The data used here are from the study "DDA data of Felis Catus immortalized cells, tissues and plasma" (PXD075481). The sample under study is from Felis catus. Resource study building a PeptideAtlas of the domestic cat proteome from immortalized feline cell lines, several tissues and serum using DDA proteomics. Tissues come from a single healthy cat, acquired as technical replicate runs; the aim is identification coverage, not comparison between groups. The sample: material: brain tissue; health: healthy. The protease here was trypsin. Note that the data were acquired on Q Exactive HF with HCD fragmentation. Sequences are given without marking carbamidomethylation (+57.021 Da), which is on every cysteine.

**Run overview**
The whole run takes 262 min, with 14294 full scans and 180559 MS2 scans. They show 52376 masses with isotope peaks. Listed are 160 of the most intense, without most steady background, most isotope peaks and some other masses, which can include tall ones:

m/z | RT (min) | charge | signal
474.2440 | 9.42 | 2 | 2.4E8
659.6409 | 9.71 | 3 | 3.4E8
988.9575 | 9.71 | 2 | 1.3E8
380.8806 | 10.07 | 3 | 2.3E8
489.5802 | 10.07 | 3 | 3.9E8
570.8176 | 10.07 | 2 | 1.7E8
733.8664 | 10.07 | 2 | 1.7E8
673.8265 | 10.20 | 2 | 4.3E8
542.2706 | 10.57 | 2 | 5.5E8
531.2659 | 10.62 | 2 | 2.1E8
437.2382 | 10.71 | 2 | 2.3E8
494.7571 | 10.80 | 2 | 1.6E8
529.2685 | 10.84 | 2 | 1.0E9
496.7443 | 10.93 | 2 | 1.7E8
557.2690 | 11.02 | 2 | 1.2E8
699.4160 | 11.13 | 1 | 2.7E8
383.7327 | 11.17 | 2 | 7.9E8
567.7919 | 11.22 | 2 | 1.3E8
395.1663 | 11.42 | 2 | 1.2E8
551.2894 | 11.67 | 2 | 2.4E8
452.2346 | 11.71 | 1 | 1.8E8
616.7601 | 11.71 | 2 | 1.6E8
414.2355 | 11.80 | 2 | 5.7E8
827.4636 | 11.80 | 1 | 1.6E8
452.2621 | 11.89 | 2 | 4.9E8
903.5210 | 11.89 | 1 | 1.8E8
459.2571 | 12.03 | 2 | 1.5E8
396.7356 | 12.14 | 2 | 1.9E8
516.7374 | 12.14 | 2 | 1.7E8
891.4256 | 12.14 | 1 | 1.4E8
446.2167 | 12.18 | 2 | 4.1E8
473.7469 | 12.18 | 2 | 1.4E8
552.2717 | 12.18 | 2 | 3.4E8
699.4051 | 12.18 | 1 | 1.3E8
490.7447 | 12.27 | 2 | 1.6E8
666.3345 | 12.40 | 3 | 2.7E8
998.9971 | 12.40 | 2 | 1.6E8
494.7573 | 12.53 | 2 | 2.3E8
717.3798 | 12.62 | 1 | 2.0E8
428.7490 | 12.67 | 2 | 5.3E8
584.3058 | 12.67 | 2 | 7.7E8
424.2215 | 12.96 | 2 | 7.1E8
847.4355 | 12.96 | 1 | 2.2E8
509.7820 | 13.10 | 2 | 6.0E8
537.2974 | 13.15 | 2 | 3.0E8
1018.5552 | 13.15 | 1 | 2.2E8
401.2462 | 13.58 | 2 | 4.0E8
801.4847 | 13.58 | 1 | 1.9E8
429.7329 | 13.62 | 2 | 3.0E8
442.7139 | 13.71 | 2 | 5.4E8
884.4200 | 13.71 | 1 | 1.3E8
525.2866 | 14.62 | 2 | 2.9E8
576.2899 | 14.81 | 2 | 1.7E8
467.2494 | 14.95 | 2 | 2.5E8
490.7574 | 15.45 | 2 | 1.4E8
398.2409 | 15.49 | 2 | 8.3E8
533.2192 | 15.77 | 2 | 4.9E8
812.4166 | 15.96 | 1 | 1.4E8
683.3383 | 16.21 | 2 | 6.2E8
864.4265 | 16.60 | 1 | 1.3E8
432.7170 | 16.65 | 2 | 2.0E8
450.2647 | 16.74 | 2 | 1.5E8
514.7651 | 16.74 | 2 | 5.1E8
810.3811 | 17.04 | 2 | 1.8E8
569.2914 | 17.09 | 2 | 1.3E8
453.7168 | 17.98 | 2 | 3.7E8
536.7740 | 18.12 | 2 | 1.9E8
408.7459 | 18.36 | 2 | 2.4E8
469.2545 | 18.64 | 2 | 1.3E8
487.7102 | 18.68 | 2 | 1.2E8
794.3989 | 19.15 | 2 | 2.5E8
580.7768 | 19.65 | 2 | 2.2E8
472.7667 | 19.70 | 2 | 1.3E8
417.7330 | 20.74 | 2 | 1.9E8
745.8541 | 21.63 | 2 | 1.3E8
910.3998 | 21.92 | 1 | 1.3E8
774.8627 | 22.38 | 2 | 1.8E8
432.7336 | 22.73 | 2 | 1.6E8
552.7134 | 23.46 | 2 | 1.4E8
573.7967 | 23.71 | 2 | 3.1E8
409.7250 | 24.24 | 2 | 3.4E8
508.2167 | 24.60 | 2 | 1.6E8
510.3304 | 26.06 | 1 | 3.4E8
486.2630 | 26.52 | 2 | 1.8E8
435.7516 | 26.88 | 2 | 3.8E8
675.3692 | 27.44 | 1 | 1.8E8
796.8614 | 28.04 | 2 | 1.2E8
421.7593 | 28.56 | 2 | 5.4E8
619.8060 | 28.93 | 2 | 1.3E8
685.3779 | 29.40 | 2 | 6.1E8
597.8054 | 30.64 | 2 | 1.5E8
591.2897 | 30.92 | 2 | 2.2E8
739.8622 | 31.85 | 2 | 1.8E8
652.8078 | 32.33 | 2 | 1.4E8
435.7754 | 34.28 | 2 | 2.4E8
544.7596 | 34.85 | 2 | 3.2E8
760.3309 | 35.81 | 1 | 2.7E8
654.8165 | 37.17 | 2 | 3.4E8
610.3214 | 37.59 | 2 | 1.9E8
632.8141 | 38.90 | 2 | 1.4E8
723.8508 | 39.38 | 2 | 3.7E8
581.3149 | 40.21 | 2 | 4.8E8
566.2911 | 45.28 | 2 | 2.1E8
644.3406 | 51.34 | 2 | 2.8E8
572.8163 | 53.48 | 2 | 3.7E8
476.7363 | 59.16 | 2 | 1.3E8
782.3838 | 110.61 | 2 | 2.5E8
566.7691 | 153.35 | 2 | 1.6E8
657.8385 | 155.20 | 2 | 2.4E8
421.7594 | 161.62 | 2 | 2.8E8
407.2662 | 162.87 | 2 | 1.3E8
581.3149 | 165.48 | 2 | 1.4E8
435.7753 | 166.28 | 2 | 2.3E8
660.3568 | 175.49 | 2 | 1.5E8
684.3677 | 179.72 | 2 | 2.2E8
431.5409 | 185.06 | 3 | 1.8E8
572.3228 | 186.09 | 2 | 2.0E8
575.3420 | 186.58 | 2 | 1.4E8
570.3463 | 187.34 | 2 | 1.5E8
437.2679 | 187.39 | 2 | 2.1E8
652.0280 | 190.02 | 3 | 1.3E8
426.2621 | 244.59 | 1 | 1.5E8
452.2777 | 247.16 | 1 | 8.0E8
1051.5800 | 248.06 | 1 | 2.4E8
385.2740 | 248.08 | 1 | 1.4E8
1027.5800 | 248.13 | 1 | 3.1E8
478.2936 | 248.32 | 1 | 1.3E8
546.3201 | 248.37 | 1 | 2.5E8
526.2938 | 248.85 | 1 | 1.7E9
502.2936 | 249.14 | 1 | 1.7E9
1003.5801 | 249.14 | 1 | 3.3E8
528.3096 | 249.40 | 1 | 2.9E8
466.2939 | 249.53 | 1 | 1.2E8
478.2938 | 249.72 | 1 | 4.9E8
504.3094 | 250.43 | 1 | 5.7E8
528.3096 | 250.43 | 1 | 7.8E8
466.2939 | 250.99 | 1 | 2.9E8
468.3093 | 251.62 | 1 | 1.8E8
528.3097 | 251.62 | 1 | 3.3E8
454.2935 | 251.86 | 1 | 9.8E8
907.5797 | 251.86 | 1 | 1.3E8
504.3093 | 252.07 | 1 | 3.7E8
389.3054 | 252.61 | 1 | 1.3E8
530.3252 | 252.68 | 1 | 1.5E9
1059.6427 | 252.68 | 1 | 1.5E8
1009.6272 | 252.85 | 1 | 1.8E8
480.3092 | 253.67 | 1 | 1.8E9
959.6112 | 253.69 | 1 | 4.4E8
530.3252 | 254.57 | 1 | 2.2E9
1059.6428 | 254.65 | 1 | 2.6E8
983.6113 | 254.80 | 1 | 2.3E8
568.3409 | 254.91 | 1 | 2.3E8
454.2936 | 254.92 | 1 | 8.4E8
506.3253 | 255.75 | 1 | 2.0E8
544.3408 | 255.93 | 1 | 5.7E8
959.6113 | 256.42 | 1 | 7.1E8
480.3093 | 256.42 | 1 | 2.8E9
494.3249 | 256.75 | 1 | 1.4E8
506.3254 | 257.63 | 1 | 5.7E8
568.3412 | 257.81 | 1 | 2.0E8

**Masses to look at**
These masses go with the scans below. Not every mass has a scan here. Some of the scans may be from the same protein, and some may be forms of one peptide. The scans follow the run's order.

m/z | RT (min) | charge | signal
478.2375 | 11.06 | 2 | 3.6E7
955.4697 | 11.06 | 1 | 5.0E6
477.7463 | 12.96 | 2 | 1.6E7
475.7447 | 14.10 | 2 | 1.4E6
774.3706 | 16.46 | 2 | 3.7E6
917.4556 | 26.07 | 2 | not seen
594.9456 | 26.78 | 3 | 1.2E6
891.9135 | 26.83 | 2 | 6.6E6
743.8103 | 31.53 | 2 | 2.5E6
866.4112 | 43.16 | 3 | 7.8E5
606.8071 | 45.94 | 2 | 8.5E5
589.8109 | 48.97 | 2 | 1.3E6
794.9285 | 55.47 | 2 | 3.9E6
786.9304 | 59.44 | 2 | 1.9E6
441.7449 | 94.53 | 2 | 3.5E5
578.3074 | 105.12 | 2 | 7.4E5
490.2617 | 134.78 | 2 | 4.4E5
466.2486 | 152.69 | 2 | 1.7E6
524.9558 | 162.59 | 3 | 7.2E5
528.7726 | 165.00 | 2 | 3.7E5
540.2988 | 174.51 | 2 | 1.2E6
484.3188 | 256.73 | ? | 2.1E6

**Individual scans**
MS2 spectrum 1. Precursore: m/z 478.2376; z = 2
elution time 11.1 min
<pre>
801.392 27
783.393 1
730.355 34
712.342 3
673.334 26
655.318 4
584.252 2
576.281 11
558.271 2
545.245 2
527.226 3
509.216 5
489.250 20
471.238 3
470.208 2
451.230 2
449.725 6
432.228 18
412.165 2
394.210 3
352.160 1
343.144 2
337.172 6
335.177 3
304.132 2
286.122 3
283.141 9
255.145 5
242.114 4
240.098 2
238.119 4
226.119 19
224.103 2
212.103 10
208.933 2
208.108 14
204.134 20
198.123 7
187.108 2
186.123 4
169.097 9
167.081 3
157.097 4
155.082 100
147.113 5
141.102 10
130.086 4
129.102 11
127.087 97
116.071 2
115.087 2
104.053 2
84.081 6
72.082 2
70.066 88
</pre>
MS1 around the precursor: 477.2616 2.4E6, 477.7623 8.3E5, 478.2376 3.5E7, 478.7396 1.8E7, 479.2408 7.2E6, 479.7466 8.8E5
What each peak is:
147.113 y1
204.134 y2
335.177 y3
432.228 y4
489.250 y5
576.281 y6
673.334 y7
337.172 y7^2
730.355 y8
801.392 y9
449.725 y10^2
155.082 b2
226.119 b3
283.141 b4
129.102 y1-H2O
130.086 y1-NH3
186.123 y2-H2O
187.108 y2-NH3
558.271 y6-H2O
655.318 y7-H2O
712.342 y8-H2O
208.108 b3-H2O
127.087 a2
198.123 a3
255.145 a4
141.102 internal PA-CO
169.097 internal PA
224.103 internal GPS-H2O
242.114 internal GPS
286.122 internal GPM
343.144 internal GPMG
470.208 internal PSGPM
527.226 internal PSGPMG
70.066 imm P
84.081 imm K-NH3
104.053 imm M
Putative peptide: GPAGPSGPMGK - 0.99

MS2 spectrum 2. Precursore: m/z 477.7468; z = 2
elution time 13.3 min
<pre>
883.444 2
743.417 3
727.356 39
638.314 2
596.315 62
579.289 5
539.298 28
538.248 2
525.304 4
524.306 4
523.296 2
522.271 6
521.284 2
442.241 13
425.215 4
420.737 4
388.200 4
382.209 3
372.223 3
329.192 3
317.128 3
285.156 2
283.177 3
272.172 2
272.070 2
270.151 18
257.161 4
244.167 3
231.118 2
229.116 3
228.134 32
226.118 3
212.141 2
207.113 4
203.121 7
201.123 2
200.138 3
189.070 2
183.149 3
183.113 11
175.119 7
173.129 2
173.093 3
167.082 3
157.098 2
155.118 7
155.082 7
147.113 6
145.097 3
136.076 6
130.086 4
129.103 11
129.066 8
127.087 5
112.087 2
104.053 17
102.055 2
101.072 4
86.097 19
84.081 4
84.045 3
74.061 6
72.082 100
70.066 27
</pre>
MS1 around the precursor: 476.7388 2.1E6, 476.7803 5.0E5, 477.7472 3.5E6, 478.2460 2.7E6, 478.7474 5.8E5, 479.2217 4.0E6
What each peak is:
175.119 y1
272.172 y2
329.192 y3
442.241 y4
539.298 y5
270.151 y5^2
596.315 y6
727.356 y7
883.444 y9
129.066 b2
228.134 b3
425.215 y4-NH3
522.271 y5-NH3
579.289 y6-NH3
101.072 a2
200.138 a3
127.087 internal GP-CO
129.103 internal GV-CO
155.082 internal GP
157.098 internal GV
189.070 internal MG
203.121 internal VM-CO
231.118 internal VM
70.066 imm P
72.082 imm V
104.053 imm M
112.087 imm R-NH3
Putative peptide: AGVMGPP(ox)GPR - 0.99

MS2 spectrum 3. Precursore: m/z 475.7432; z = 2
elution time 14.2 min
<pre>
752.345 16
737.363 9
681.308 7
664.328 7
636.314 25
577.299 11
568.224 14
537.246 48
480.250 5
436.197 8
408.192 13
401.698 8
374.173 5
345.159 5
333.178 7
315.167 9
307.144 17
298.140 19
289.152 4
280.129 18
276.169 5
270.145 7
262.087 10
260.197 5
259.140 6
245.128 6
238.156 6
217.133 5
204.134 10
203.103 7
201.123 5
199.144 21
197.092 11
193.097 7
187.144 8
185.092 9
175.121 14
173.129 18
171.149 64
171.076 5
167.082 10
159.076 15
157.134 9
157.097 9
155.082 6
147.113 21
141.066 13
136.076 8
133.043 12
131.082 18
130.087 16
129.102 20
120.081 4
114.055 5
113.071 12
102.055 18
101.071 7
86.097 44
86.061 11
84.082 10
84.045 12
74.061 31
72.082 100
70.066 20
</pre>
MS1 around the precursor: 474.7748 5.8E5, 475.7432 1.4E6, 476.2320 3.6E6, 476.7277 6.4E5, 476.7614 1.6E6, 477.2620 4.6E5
What each peak is:
147.113 y1
307.144 y2
408.192 y3
568.224 y4
681.308 y5
752.345 y6
199.144 b2
129.102 y1-H2O
130.087 y1-NH3
171.149 a2
345.159 internal ALC
72.082 imm V
74.061 imm T
84.082 imm K-NH3
86.097 imm L/I
133.043 imm C(cam)
Putative peptide: VVALCTCK - 0.99

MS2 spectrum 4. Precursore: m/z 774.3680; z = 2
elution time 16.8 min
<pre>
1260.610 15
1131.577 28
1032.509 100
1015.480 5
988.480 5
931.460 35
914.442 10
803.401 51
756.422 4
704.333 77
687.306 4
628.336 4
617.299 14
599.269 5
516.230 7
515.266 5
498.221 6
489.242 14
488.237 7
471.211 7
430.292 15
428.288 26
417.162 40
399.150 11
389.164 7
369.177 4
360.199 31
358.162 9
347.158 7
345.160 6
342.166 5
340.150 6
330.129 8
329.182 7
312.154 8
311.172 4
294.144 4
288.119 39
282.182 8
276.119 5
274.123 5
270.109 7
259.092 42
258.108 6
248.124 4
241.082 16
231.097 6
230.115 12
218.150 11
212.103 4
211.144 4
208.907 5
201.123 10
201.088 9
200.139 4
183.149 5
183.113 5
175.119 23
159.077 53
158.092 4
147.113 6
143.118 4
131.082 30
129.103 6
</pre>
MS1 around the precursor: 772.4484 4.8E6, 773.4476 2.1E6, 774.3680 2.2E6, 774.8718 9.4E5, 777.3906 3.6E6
What each peak is:
175.119 y1
360.199 y3
489.242 y4
617.299 y5
704.333 y6
803.401 y7
931.460 y8
1032.509 y9
1131.577 y10
1260.610 y11
159.077 b2
288.119 b3
417.162 b4
516.230 b5
158.092 y1-NH3
687.306 y6-NH3
1015.480 y9-NH3
270.109 b3-H2O
399.150 b4-H2O
498.221 b5-H2O
599.269 b6-H2O
131.082 a2
389.164 a4
488.237 a5
183.113 internal VT-H2O
201.088 internal AE
201.123 internal VT
212.103 internal TQ-H2O
230.115 internal TQ
231.097 internal EE-CO
241.082 internal EE-H2O
258.108 internal QE
259.092 internal EE
311.172 internal VTQ-H2O
329.182 internal VTQ
330.129 internal AEE
340.150 internal EEV-H2O
358.162 internal EEV
Putative peptide: SAEEVTQVSQEGQR - 0.99

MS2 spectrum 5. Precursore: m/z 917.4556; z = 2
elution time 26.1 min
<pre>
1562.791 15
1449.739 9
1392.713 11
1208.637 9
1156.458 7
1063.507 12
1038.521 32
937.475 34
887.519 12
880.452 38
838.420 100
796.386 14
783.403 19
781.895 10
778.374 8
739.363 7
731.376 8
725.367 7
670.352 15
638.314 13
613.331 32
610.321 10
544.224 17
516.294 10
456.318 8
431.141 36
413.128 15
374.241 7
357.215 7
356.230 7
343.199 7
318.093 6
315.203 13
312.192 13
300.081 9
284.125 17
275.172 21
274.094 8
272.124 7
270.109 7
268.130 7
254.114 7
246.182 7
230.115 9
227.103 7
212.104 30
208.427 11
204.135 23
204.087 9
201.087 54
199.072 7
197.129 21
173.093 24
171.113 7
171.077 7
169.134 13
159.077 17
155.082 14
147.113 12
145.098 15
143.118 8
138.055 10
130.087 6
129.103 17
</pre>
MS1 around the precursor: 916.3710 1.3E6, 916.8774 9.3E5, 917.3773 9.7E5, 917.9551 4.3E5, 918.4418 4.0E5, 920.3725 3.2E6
What each peak is:
147.113 y1
204.135 y2
275.172 y3
613.331 y7
670.352 y8
783.403 y9
880.452 y10
937.475 y11
1038.521 y12
1208.637 y14
1392.713 y16
1449.739 y17
725.367 y17^2
1562.791 y18
781.895 y18^2
838.420 y19^2
159.077 b2
272.124 b3
796.386 b9
129.103 y1-H2O
130.087 y1-NH3
254.114 b3-H2O
778.374 b9-H2O
143.118 internal GI-CO
155.082 internal GP
171.077 internal GP(ox)
171.113 internal GI
227.103 internal P(ox)P(ox)
268.130 internal P(ox)GP
284.125 internal GP(ox)P(ox)
Putative peptide: TGP(ox)P(ox)GPSGITGPP(ox)GPP(ox)GAAGK - 0.70

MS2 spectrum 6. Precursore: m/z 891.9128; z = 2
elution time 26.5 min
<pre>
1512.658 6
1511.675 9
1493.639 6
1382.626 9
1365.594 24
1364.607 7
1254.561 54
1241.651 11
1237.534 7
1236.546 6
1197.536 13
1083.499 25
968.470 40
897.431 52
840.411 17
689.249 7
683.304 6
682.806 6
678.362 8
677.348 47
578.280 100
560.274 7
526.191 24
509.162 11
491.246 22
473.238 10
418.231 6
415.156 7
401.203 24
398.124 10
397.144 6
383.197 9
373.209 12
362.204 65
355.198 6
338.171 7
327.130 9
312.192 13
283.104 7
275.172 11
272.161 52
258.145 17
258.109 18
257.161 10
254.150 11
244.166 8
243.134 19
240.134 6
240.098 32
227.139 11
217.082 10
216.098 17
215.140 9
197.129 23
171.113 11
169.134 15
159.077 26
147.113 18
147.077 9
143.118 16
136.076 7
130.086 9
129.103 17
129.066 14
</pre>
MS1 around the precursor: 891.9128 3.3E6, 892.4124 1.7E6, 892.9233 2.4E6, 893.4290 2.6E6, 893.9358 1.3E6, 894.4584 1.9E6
What each peak is:
147.113 y1
275.172 y2
362.204 y3
491.246 y4
578.280 y5
677.348 y6
840.411 y7
897.431 y8
968.470 y9
1083.499 y10
1197.536 y11
1254.561 y12
1382.626 y13
1511.675 y14
159.077 b2
272.161 b3
401.203 b4
129.103 y1-H2O
130.086 y1-NH3
257.161 y2-H2O
258.145 y2-NH3
473.238 y4-H2O
560.274 y5-H2O
1236.546 y12-H2O
1237.534 y12-NH3
1364.607 y13-H2O
1365.594 y13-NH3
682.806 y13-H2O^2
1493.639 y14-H2O
254.150 b3-H2O
383.197 b4-H2O
683.304 b7-NH3
244.166 a3
373.209 a4
129.066 internal AG
143.118 internal GI-CO
171.113 internal GI
215.140 internal IE-CO
216.098 internal SQ
217.082 internal SE
240.098 internal EQ-H2O
243.134 internal IE
258.109 internal EQ
415.156 internal QGND
136.076 imm Y
Putative peptide: TGIEQGNDAGYVSESQK - 0.99

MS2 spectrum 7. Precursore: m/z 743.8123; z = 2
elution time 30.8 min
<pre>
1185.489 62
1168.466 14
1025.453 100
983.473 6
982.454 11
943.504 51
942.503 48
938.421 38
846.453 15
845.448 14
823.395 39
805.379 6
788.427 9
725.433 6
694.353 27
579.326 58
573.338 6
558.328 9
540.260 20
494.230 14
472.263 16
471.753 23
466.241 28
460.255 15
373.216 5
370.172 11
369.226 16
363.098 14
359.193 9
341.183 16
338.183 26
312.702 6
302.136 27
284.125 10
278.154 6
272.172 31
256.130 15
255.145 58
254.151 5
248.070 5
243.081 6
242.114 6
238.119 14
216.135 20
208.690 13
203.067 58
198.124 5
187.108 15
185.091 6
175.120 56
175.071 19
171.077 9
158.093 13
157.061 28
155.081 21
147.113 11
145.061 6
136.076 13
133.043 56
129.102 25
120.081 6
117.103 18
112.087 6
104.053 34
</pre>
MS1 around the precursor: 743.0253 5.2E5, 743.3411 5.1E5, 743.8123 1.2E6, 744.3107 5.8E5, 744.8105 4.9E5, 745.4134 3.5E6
What each peak is:
175.120 y1
338.183 y2
466.241 y3
579.326 y4
694.353 y5
823.395 y6
938.421 y7
1025.453 y8
1185.489 y9
203.067 b2
302.136 b3
158.093 y1-NH3
805.379 y6-H2O
1168.466 y9-NH3
284.125 b3-H2O
175.071 a2
248.070 internal CS
363.098 internal CSD
112.087 imm R-NH3
133.043 imm C(cam)
136.076 imm Y
Putative peptide: SDVCSDEDLQYR - 0.99

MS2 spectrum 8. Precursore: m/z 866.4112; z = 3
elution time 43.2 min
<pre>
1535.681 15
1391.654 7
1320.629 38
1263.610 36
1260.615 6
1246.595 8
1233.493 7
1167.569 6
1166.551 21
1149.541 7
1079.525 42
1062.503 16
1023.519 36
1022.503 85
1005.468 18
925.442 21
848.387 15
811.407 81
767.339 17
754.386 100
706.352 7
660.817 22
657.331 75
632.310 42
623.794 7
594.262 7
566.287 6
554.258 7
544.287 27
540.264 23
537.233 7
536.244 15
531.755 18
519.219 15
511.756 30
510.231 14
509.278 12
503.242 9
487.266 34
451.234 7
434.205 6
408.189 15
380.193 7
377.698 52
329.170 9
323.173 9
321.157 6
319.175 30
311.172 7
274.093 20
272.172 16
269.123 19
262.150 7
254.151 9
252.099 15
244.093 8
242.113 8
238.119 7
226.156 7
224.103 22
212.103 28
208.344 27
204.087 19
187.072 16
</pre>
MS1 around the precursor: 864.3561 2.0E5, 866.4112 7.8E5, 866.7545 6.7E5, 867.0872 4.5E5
What each peak is:
262.150 y2
319.175 y3
487.266 y5
544.287 y6
657.331 y7
329.170 y7^2
754.386 y8
377.698 y8^2
811.407 y9
925.442 y10
1022.503 y11
511.756 y11^2
1079.525 y12
540.264 y12^2
1166.551 y13
1263.610 y14
632.310 y14^2
1320.629 y15
660.817 y15^2
1391.654 y16
187.072 b2
554.258 b6
1005.468 y11-NH3
503.242 y11-NH3^2
531.755 y12-NH3^2
1149.541 y13-NH3
1246.595 y14-NH3
623.794 y14-NH3^2
536.244 b6-H2O
537.233 b6-NH3
594.262 b7-NH3
848.387 b10-H2O
212.103 internal PN
224.103 internal GPS-H2O
242.113 internal GPS
244.093 internal EN
254.151 internal GPV
269.123 internal NGP
311.172 internal GPVG
510.231 internal PSGPNG
Putative peptide: GENGPVGPTGPVGSAGPSGPNGPP(ox)GPAGSR - 0.90

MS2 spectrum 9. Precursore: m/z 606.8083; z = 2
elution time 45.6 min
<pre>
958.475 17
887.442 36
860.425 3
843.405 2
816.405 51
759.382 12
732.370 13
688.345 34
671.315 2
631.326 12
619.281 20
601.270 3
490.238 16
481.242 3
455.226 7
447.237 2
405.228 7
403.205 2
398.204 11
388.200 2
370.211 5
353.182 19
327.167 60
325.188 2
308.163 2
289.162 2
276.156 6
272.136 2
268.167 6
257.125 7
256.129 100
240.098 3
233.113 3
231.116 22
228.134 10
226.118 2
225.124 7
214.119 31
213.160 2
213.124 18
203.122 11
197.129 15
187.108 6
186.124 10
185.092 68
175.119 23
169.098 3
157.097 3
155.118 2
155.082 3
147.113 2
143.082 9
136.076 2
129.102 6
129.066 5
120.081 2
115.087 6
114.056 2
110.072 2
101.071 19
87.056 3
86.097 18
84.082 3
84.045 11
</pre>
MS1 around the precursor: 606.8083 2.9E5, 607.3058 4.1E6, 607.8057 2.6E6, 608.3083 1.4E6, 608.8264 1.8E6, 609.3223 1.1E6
What each peak is:
175.119 y1
289.162 y2
403.205 y3
490.238 y4
619.281 y5
732.370 y6
860.425 y7
225.124 b2
353.182 b3
481.242 b4
272.136 y2-NH3
601.270 y5-H2O
843.405 y7-NH3
84.045 a1
197.129 a2
325.188 a3
370.211 internal IQQ
86.097 imm L/I
87.056 imm N
101.071 imm Q
Putative peptide: (pyro)-QIQQLESNNR - 0.99

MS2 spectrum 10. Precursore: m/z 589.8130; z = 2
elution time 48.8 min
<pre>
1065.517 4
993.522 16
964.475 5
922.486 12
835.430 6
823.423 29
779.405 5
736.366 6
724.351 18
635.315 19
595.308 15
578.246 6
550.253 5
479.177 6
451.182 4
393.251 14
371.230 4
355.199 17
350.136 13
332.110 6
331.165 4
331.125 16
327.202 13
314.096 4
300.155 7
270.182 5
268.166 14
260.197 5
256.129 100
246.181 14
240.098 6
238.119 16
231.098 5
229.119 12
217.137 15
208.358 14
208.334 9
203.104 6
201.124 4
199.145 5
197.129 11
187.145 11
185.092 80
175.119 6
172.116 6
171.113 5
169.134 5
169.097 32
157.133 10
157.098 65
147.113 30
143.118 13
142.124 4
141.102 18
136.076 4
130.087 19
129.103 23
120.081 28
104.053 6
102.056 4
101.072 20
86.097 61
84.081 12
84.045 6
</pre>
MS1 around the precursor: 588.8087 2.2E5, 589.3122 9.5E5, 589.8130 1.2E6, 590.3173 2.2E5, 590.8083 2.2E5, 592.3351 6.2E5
What each peak is:
175.119 y1
635.315 y5
736.366 y6
835.430 y7
964.475 y8
1065.517 y9
197.129 b2-H2O
187.145 a2
84.045 imm E-H2O
86.097 imm L/I
102.056 imm E
120.081 imm F
Putative peptide: ITEVTPESFR - 0.95
Looks chimeric with: SPAVVESDFVK, charge 2, m/z 589.31; its peaks: y1 147.113, b2 185.092, y2 246.181, b3 256.129, b4 355.199, y3 393.251, y5 595.308, y6 724.351, y7 823.423, y8 922.486, y9 993.522

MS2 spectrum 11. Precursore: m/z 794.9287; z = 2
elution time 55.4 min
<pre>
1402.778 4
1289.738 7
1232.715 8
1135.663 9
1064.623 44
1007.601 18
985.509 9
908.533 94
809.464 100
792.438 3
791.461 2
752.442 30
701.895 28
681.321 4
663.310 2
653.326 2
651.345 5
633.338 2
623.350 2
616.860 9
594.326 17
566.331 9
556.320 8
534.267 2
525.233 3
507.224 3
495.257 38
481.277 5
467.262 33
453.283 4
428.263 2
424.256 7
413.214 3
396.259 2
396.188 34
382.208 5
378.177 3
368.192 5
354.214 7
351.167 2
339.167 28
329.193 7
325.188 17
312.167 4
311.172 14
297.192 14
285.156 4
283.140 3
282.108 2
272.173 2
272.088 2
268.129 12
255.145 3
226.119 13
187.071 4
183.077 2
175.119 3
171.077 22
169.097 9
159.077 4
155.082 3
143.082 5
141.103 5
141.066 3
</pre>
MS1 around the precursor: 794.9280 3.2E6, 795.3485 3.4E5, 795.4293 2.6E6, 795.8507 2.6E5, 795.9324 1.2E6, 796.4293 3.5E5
What each peak is:
175.119 y1
272.173 y2
329.193 y3
428.263 y4
556.320 y6
752.442 y8
809.464 y9
908.533 y10
1007.601 y11
1064.623 y12
1135.663 y13
1232.715 y14
616.860 y14^2
1289.738 y15
1402.778 y16
701.895 y16^2
187.071 b2
525.233 b6
681.321 b8
255.145 y2-NH3
312.167 y3-NH3
792.438 y9-NH3
282.108 b3-H2O
507.224 b6-H2O
663.310 b8-H2O
159.077 a2
653.326 a8
141.103 internal PA-CO
143.082 internal P(ox)G-CO
155.082 internal GP
169.097 internal PA
171.077 internal P(ox)G
226.119 internal GPA
268.129 internal P(ox)GP
283.140 internal GPAG
285.156 internal GAVG
311.172 internal GPVG
325.188 internal PAGV
339.167 internal P(ox)GPA
396.188 internal P(ox)GPAG
424.256 internal PAGVV
481.277 internal PAGVVG
495.257 internal P(ox)GPAGV
Putative peptide: GEP(ox)GPAGVVGPVGAVGPR - 0.90

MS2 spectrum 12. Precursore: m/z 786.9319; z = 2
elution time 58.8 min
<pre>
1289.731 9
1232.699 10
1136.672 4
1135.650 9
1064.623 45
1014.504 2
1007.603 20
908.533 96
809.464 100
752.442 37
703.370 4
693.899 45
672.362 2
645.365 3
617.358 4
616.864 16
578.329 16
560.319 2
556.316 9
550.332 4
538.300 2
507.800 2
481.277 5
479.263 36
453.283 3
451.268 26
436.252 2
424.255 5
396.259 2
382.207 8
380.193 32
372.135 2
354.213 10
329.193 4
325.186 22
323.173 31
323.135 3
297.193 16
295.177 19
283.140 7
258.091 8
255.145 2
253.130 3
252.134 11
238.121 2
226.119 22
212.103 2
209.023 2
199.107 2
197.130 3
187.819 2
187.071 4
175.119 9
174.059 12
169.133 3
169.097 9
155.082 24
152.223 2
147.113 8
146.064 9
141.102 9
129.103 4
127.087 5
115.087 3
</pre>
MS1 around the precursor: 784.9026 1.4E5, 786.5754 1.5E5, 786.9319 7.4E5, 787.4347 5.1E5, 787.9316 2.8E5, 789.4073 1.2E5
Compared with scan 11, the neutral mass is about 15.99 Da lighter. The peaks in common include scan 11's y9, y10, y11, y12, y13, y14, y14^2 and y15. Shifted by that mass, divided by the ion's charge: scan 11's y16^2 to 693.899.
What each peak is:
175.119 y1
329.193 y3
556.316 y6
752.442 y8
809.464 y9
908.533 y10
1007.603 y11
1064.623 y12
1135.650 y13
1232.699 y14
616.864 y14^2
1289.731 y15
645.365 y15^2
693.899 y16^2
187.071 b2
255.145 y2-NH3
323.135 b4-H2O
127.087 internal PG-CO
141.102 internal PA-CO
155.082 internal PG
169.097 internal PA
169.133 internal PV-CO
197.130 internal PV
226.119 internal GPA
252.134 internal PGP
283.140 internal GPAG
323.173 internal PGPA
325.186 internal PAGV
380.193 internal PGPAG
424.255 internal PAGVV
479.263 internal PGPAGV
481.277 internal PAGVVG
Putative peptide: GEPGPAGVVGPVGAVGPR - 0.99

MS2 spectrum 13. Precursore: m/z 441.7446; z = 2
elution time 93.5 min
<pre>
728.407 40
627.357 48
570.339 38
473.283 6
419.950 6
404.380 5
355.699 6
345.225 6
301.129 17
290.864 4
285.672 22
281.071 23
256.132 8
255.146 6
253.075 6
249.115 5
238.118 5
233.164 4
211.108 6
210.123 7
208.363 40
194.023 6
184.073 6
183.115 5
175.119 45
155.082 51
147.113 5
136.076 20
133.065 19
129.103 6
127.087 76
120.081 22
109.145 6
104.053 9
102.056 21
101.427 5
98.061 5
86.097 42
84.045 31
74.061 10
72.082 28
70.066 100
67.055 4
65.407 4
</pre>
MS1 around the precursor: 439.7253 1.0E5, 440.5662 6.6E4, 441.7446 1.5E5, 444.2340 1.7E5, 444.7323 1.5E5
What each peak is:
175.119 y1
345.225 y3
473.283 y4
570.339 y5
285.672 y5^2
627.357 y6
728.407 y7
155.082 b2
256.132 b3
355.699 y7-H2O^2
238.118 b3-H2O
127.087 a2
70.066 imm P
74.061 imm T
84.045 imm Q-NH3
86.097 imm L/I
Putative peptide: GPTGPQGIR - 0.99

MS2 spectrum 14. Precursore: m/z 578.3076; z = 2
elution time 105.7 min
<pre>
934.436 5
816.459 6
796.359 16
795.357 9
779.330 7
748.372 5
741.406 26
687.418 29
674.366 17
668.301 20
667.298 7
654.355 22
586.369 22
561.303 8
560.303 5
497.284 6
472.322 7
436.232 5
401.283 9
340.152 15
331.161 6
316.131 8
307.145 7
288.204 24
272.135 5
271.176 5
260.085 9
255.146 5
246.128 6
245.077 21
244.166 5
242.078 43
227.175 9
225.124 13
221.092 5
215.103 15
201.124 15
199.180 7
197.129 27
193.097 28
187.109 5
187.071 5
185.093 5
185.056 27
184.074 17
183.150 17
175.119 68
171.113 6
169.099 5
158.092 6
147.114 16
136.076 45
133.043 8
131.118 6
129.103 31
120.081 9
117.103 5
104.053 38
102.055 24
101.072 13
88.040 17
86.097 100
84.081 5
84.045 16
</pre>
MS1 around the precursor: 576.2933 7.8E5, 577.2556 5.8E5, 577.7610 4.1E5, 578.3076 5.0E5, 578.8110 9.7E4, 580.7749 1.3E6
What each peak is:
175.119 y1
288.204 y2
401.283 y3
472.322 y4
586.369 y5
687.418 y6
816.459 y7
225.124 b2
340.152 b3
158.092 y1-NH3
271.176 y2-NH3
84.045 a1
197.129 a2
86.097 imm L/I
88.040 imm D
101.072 imm Q
102.055 imm E
Putative peptide: (pyro)-QLDETNALLR - 0.99

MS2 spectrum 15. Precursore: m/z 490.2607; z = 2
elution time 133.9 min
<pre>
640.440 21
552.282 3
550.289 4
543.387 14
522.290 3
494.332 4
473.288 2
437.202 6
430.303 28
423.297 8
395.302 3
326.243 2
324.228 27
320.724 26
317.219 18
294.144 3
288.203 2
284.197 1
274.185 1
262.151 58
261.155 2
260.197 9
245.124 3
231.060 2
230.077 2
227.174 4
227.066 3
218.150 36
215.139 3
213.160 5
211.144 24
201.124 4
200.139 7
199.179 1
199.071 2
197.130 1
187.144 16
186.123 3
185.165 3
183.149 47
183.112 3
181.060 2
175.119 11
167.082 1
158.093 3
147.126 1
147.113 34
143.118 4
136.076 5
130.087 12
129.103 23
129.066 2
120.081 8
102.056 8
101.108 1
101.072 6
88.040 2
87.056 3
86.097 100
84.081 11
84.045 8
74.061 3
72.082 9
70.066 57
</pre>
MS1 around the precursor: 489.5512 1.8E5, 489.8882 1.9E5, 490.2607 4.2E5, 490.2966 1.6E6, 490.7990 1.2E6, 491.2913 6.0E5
What each peak is:
147.113 y1
261.155 y2
552.282 y5
215.139 b2
129.103 y1-H2O
130.087 y1-NH3
197.130 b2-H2O
74.061 a1
187.144 a2
72.082 imm V
84.081 imm K-NH3
86.097 imm L/I
87.056 imm N
101.108 imm K
136.076 imm Y
Putative peptide: TLNVGAYNK - 0.25

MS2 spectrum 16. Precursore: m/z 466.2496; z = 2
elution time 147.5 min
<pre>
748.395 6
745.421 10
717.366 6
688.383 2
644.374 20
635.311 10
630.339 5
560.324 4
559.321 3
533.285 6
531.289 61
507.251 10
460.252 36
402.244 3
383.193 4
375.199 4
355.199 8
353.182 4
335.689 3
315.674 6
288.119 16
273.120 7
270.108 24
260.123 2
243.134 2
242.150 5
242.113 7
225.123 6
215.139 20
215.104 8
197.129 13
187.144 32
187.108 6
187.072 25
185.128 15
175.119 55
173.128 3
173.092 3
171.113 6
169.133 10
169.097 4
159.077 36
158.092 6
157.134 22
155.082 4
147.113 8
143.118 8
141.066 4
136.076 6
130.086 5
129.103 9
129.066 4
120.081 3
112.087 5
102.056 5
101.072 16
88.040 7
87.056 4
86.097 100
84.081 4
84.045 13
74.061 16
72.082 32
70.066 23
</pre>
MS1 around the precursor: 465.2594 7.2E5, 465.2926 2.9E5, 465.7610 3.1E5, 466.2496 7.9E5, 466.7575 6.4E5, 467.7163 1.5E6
What each peak is:
175.119 y1
460.252 y4
531.289 y5
644.374 y6
745.421 y7
187.072 b2
288.119 b3
158.092 y1-NH3
273.120 y2-NH3
270.108 b3-H2O
383.193 b4-H2O
88.040 a1
159.077 a2
260.123 a3
101.072 internal AG-CO
129.066 internal AG
143.118 internal GL-CO
155.082 internal AT-H2O
157.134 internal LA-CO
171.113 internal GL
173.092 internal AT
185.128 internal LA
187.144 internal TL-CO
197.129 internal TL-H2O
215.139 internal TL
242.150 internal LAG
74.061 imm T
86.097 imm L/I
112.087 imm R-NH3
Putative peptide: DATLAGLDR - 0.99

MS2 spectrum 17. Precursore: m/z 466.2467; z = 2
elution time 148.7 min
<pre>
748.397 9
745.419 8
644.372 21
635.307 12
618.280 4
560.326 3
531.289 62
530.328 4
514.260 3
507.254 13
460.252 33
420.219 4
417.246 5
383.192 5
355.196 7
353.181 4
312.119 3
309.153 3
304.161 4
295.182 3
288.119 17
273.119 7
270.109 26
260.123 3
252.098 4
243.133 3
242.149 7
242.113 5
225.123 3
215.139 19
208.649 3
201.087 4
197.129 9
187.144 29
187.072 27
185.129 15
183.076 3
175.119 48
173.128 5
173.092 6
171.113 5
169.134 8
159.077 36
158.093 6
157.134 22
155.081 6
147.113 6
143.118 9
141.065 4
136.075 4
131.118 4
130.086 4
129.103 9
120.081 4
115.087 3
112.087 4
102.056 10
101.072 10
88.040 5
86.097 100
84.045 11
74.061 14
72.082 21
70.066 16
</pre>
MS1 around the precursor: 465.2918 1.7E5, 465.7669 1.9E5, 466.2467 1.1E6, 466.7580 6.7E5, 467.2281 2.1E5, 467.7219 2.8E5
The same precursor as scan 16. Recurring here: that scan's b2, b3, y1, y4, y5, y6 and y7.
What each peak is:
175.119 y1
460.252 y4
531.289 y5
644.372 y6
745.419 y7
187.072 b2
288.119 b3
158.093 y1-NH3
273.119 y2-NH3
514.260 y5-NH3
270.109 b3-H2O
383.192 b4-H2O
88.040 a1
159.077 a2
260.123 a3
143.118 internal GL-CO
155.081 internal AT-H2O
157.134 internal LA-CO
171.113 internal GL
173.092 internal AT
185.129 internal LA
187.144 internal TL-CO
197.129 internal TL-H2O
215.139 internal TL
242.149 internal LAG
74.061 imm T
86.097 imm L/I
112.087 imm R-NH3
Putative peptide: DATLAGLDR - 0.99

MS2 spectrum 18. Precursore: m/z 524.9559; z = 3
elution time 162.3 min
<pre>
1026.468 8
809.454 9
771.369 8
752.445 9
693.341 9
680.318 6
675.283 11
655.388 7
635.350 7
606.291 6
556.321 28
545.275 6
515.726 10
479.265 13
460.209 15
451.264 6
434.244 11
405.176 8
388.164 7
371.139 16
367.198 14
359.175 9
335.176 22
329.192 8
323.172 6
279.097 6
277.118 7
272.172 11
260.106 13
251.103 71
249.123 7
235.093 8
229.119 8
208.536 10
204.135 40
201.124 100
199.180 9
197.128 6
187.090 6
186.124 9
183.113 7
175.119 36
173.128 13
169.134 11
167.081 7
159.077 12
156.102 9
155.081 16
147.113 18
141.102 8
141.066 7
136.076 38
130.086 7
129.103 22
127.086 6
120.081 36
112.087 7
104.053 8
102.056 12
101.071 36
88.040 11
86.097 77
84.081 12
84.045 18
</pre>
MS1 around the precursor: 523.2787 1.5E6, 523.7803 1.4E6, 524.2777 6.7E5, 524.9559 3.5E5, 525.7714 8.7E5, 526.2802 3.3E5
Same neutral mass as scan 12, at another charge, but 103 min later. Recurring here: scan 12's y1, y3, y6, y8 and y9.
What each peak is:
175.119 y1
272.172 y2
329.192 y3
556.321 y6
655.388 y7
752.445 y8
809.454 y9
159.077 a2
84.045 imm E-H2O
102.056 imm E
112.087 imm R-NH3
Putative peptide: GEPGPAGVVGPVGAVGPR - 0.90

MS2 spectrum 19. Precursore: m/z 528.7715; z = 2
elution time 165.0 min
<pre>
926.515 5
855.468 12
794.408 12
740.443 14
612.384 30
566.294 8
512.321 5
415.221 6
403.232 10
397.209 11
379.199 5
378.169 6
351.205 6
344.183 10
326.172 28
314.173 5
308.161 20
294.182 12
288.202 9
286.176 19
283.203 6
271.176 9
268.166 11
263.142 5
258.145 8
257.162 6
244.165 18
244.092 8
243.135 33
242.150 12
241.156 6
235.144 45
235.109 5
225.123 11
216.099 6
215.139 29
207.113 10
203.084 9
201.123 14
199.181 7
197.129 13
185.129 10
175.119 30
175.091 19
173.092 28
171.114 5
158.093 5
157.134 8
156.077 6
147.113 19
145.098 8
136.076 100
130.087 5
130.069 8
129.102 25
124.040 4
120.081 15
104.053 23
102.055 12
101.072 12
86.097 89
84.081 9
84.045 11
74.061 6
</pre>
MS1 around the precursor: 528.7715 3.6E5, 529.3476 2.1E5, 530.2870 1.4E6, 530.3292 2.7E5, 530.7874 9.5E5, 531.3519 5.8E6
What each peak is:
147.113 y1
403.232 y4
566.294 y5
794.408 y7
263.142 b2
378.169 b3
129.102 y1-H2O
130.087 y1-NH3
257.162 y2-H2O
258.145 y2-NH3
235.144 a2
84.045 imm Q-NH3
84.081 imm K-NH3
86.097 imm L/I
101.072 imm Q
136.076 imm Y
Putative peptide: YVDLYGAQK - 0.99
Looks chimeric with: MADGAPLAGVR, charge 2, m/z 529.28; its peaks: y1 175.119, b2 203.084, y6 612.384, y8 740.443, y9 855.468, y10 926.515

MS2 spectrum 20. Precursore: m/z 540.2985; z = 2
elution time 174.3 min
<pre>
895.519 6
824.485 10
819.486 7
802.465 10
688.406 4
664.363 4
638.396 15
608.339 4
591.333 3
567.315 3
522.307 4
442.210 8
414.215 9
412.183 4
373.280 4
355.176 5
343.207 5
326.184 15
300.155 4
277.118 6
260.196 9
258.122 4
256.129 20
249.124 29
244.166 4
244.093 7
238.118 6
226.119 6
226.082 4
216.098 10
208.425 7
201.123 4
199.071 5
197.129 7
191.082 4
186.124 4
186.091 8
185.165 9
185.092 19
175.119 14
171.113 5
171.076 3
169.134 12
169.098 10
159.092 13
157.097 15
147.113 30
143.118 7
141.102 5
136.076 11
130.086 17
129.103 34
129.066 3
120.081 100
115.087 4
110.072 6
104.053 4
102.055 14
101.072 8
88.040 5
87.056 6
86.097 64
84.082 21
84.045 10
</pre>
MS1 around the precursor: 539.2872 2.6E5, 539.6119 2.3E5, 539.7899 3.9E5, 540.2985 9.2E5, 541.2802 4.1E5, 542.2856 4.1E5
What each peak is:
147.113 y1
260.196 y2
373.280 y3
802.465 y8
277.118 b2
129.103 y1-H2O
130.086 y1-NH3
249.124 a2
226.082 internal EGG-H2O
244.093 internal EGG
84.045 imm E-H2O
84.082 imm K-NH3
86.097 imm L/I
102.055 imm E
120.081 imm F
Putative peptide: FEGGSVELLK selected as M+1 - 0.55

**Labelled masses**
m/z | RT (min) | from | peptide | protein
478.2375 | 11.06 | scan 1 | GPAGPSGPMGK | COL1A2
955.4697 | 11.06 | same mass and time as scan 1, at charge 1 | GPAGPSGPMGK | COL1A2
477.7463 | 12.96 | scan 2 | AGVMGPP(ox)GPR | COL1A2
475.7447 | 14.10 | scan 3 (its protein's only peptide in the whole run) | VVALCTCK | MLLT6, PHD finger containing (A0ABI7YNF9) (rests on one peptide)
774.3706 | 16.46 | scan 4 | SAEEVTQVSQEGQR | HADHA
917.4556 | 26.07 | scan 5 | TGP(ox)P(ox)GPSGITGPP(ox)GPP(ox)GAAGK (uncertain) | COL1A2, if the peptide is right
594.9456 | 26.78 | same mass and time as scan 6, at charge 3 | TGIEQGNDAGYVSESQK | HADHA
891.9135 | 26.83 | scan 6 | TGIEQGNDAGYVSESQK | HADHA
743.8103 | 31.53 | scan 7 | SDVCSDEDLQYR | HADHA
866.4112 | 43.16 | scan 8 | GENGPVGPTGPVGSAGPSGPNGPP(ox)GPAGSR | COL1A2
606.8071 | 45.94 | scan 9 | (pyro)-QIQQLESNNR | ROCK2
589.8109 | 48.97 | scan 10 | ITEVTPESFR | COL12A1
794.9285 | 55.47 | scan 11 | GEP(ox)GPAGVVGPVGAVGPR | COL1A2
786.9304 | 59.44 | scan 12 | GEPGPAGVVGPVGAVGPR | COL1A2
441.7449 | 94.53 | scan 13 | GPTGPQGIR | COL1A2
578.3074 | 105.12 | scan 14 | (pyro)-QLDETNALLR | ROCK2
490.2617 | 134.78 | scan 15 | TLNVGAYNK (only a guess) | PPT1, if the peptide is right
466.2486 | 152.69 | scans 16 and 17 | DATLAGLDR | HADHA
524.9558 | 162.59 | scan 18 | GEPGPAGVVGPVGAVGPR | COL1A2
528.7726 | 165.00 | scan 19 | YVDLYGAQK | HADHA
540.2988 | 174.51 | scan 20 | FEGGSVELLK selected as M+1 (uncertain) | HADHA, if the peptide is right
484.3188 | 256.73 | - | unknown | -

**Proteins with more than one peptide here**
- Scans 1, 2, 8, 11, 12, 13 and 18: 5 peptides of Fibrillar collagen NC1 domain-containing protein (COL1A2, A0ABI7WFR3). These scans cover residues 415-424, 749-778, 980-1006 and 1055-1065 of its 1367 residues. Scan 5 may belong here too.
- Scans 4, 6, 7, 16, 17 and 19: 5 peptides of enoyl-CoA hydratase (HADHA, A0ABI7XMS2). These scans cover residues 112-125, 310-326, 391-399, 665-676 and 748-756 of its 791 residues. Scan 20 may belong here too.
- Scans 9 and 14: 2 peptides of Rho-associated protein kinase 2 (ROCK2, A0ABI7XUY4). These scans cover residues 563-572 and 591-600 of its 1475 residues.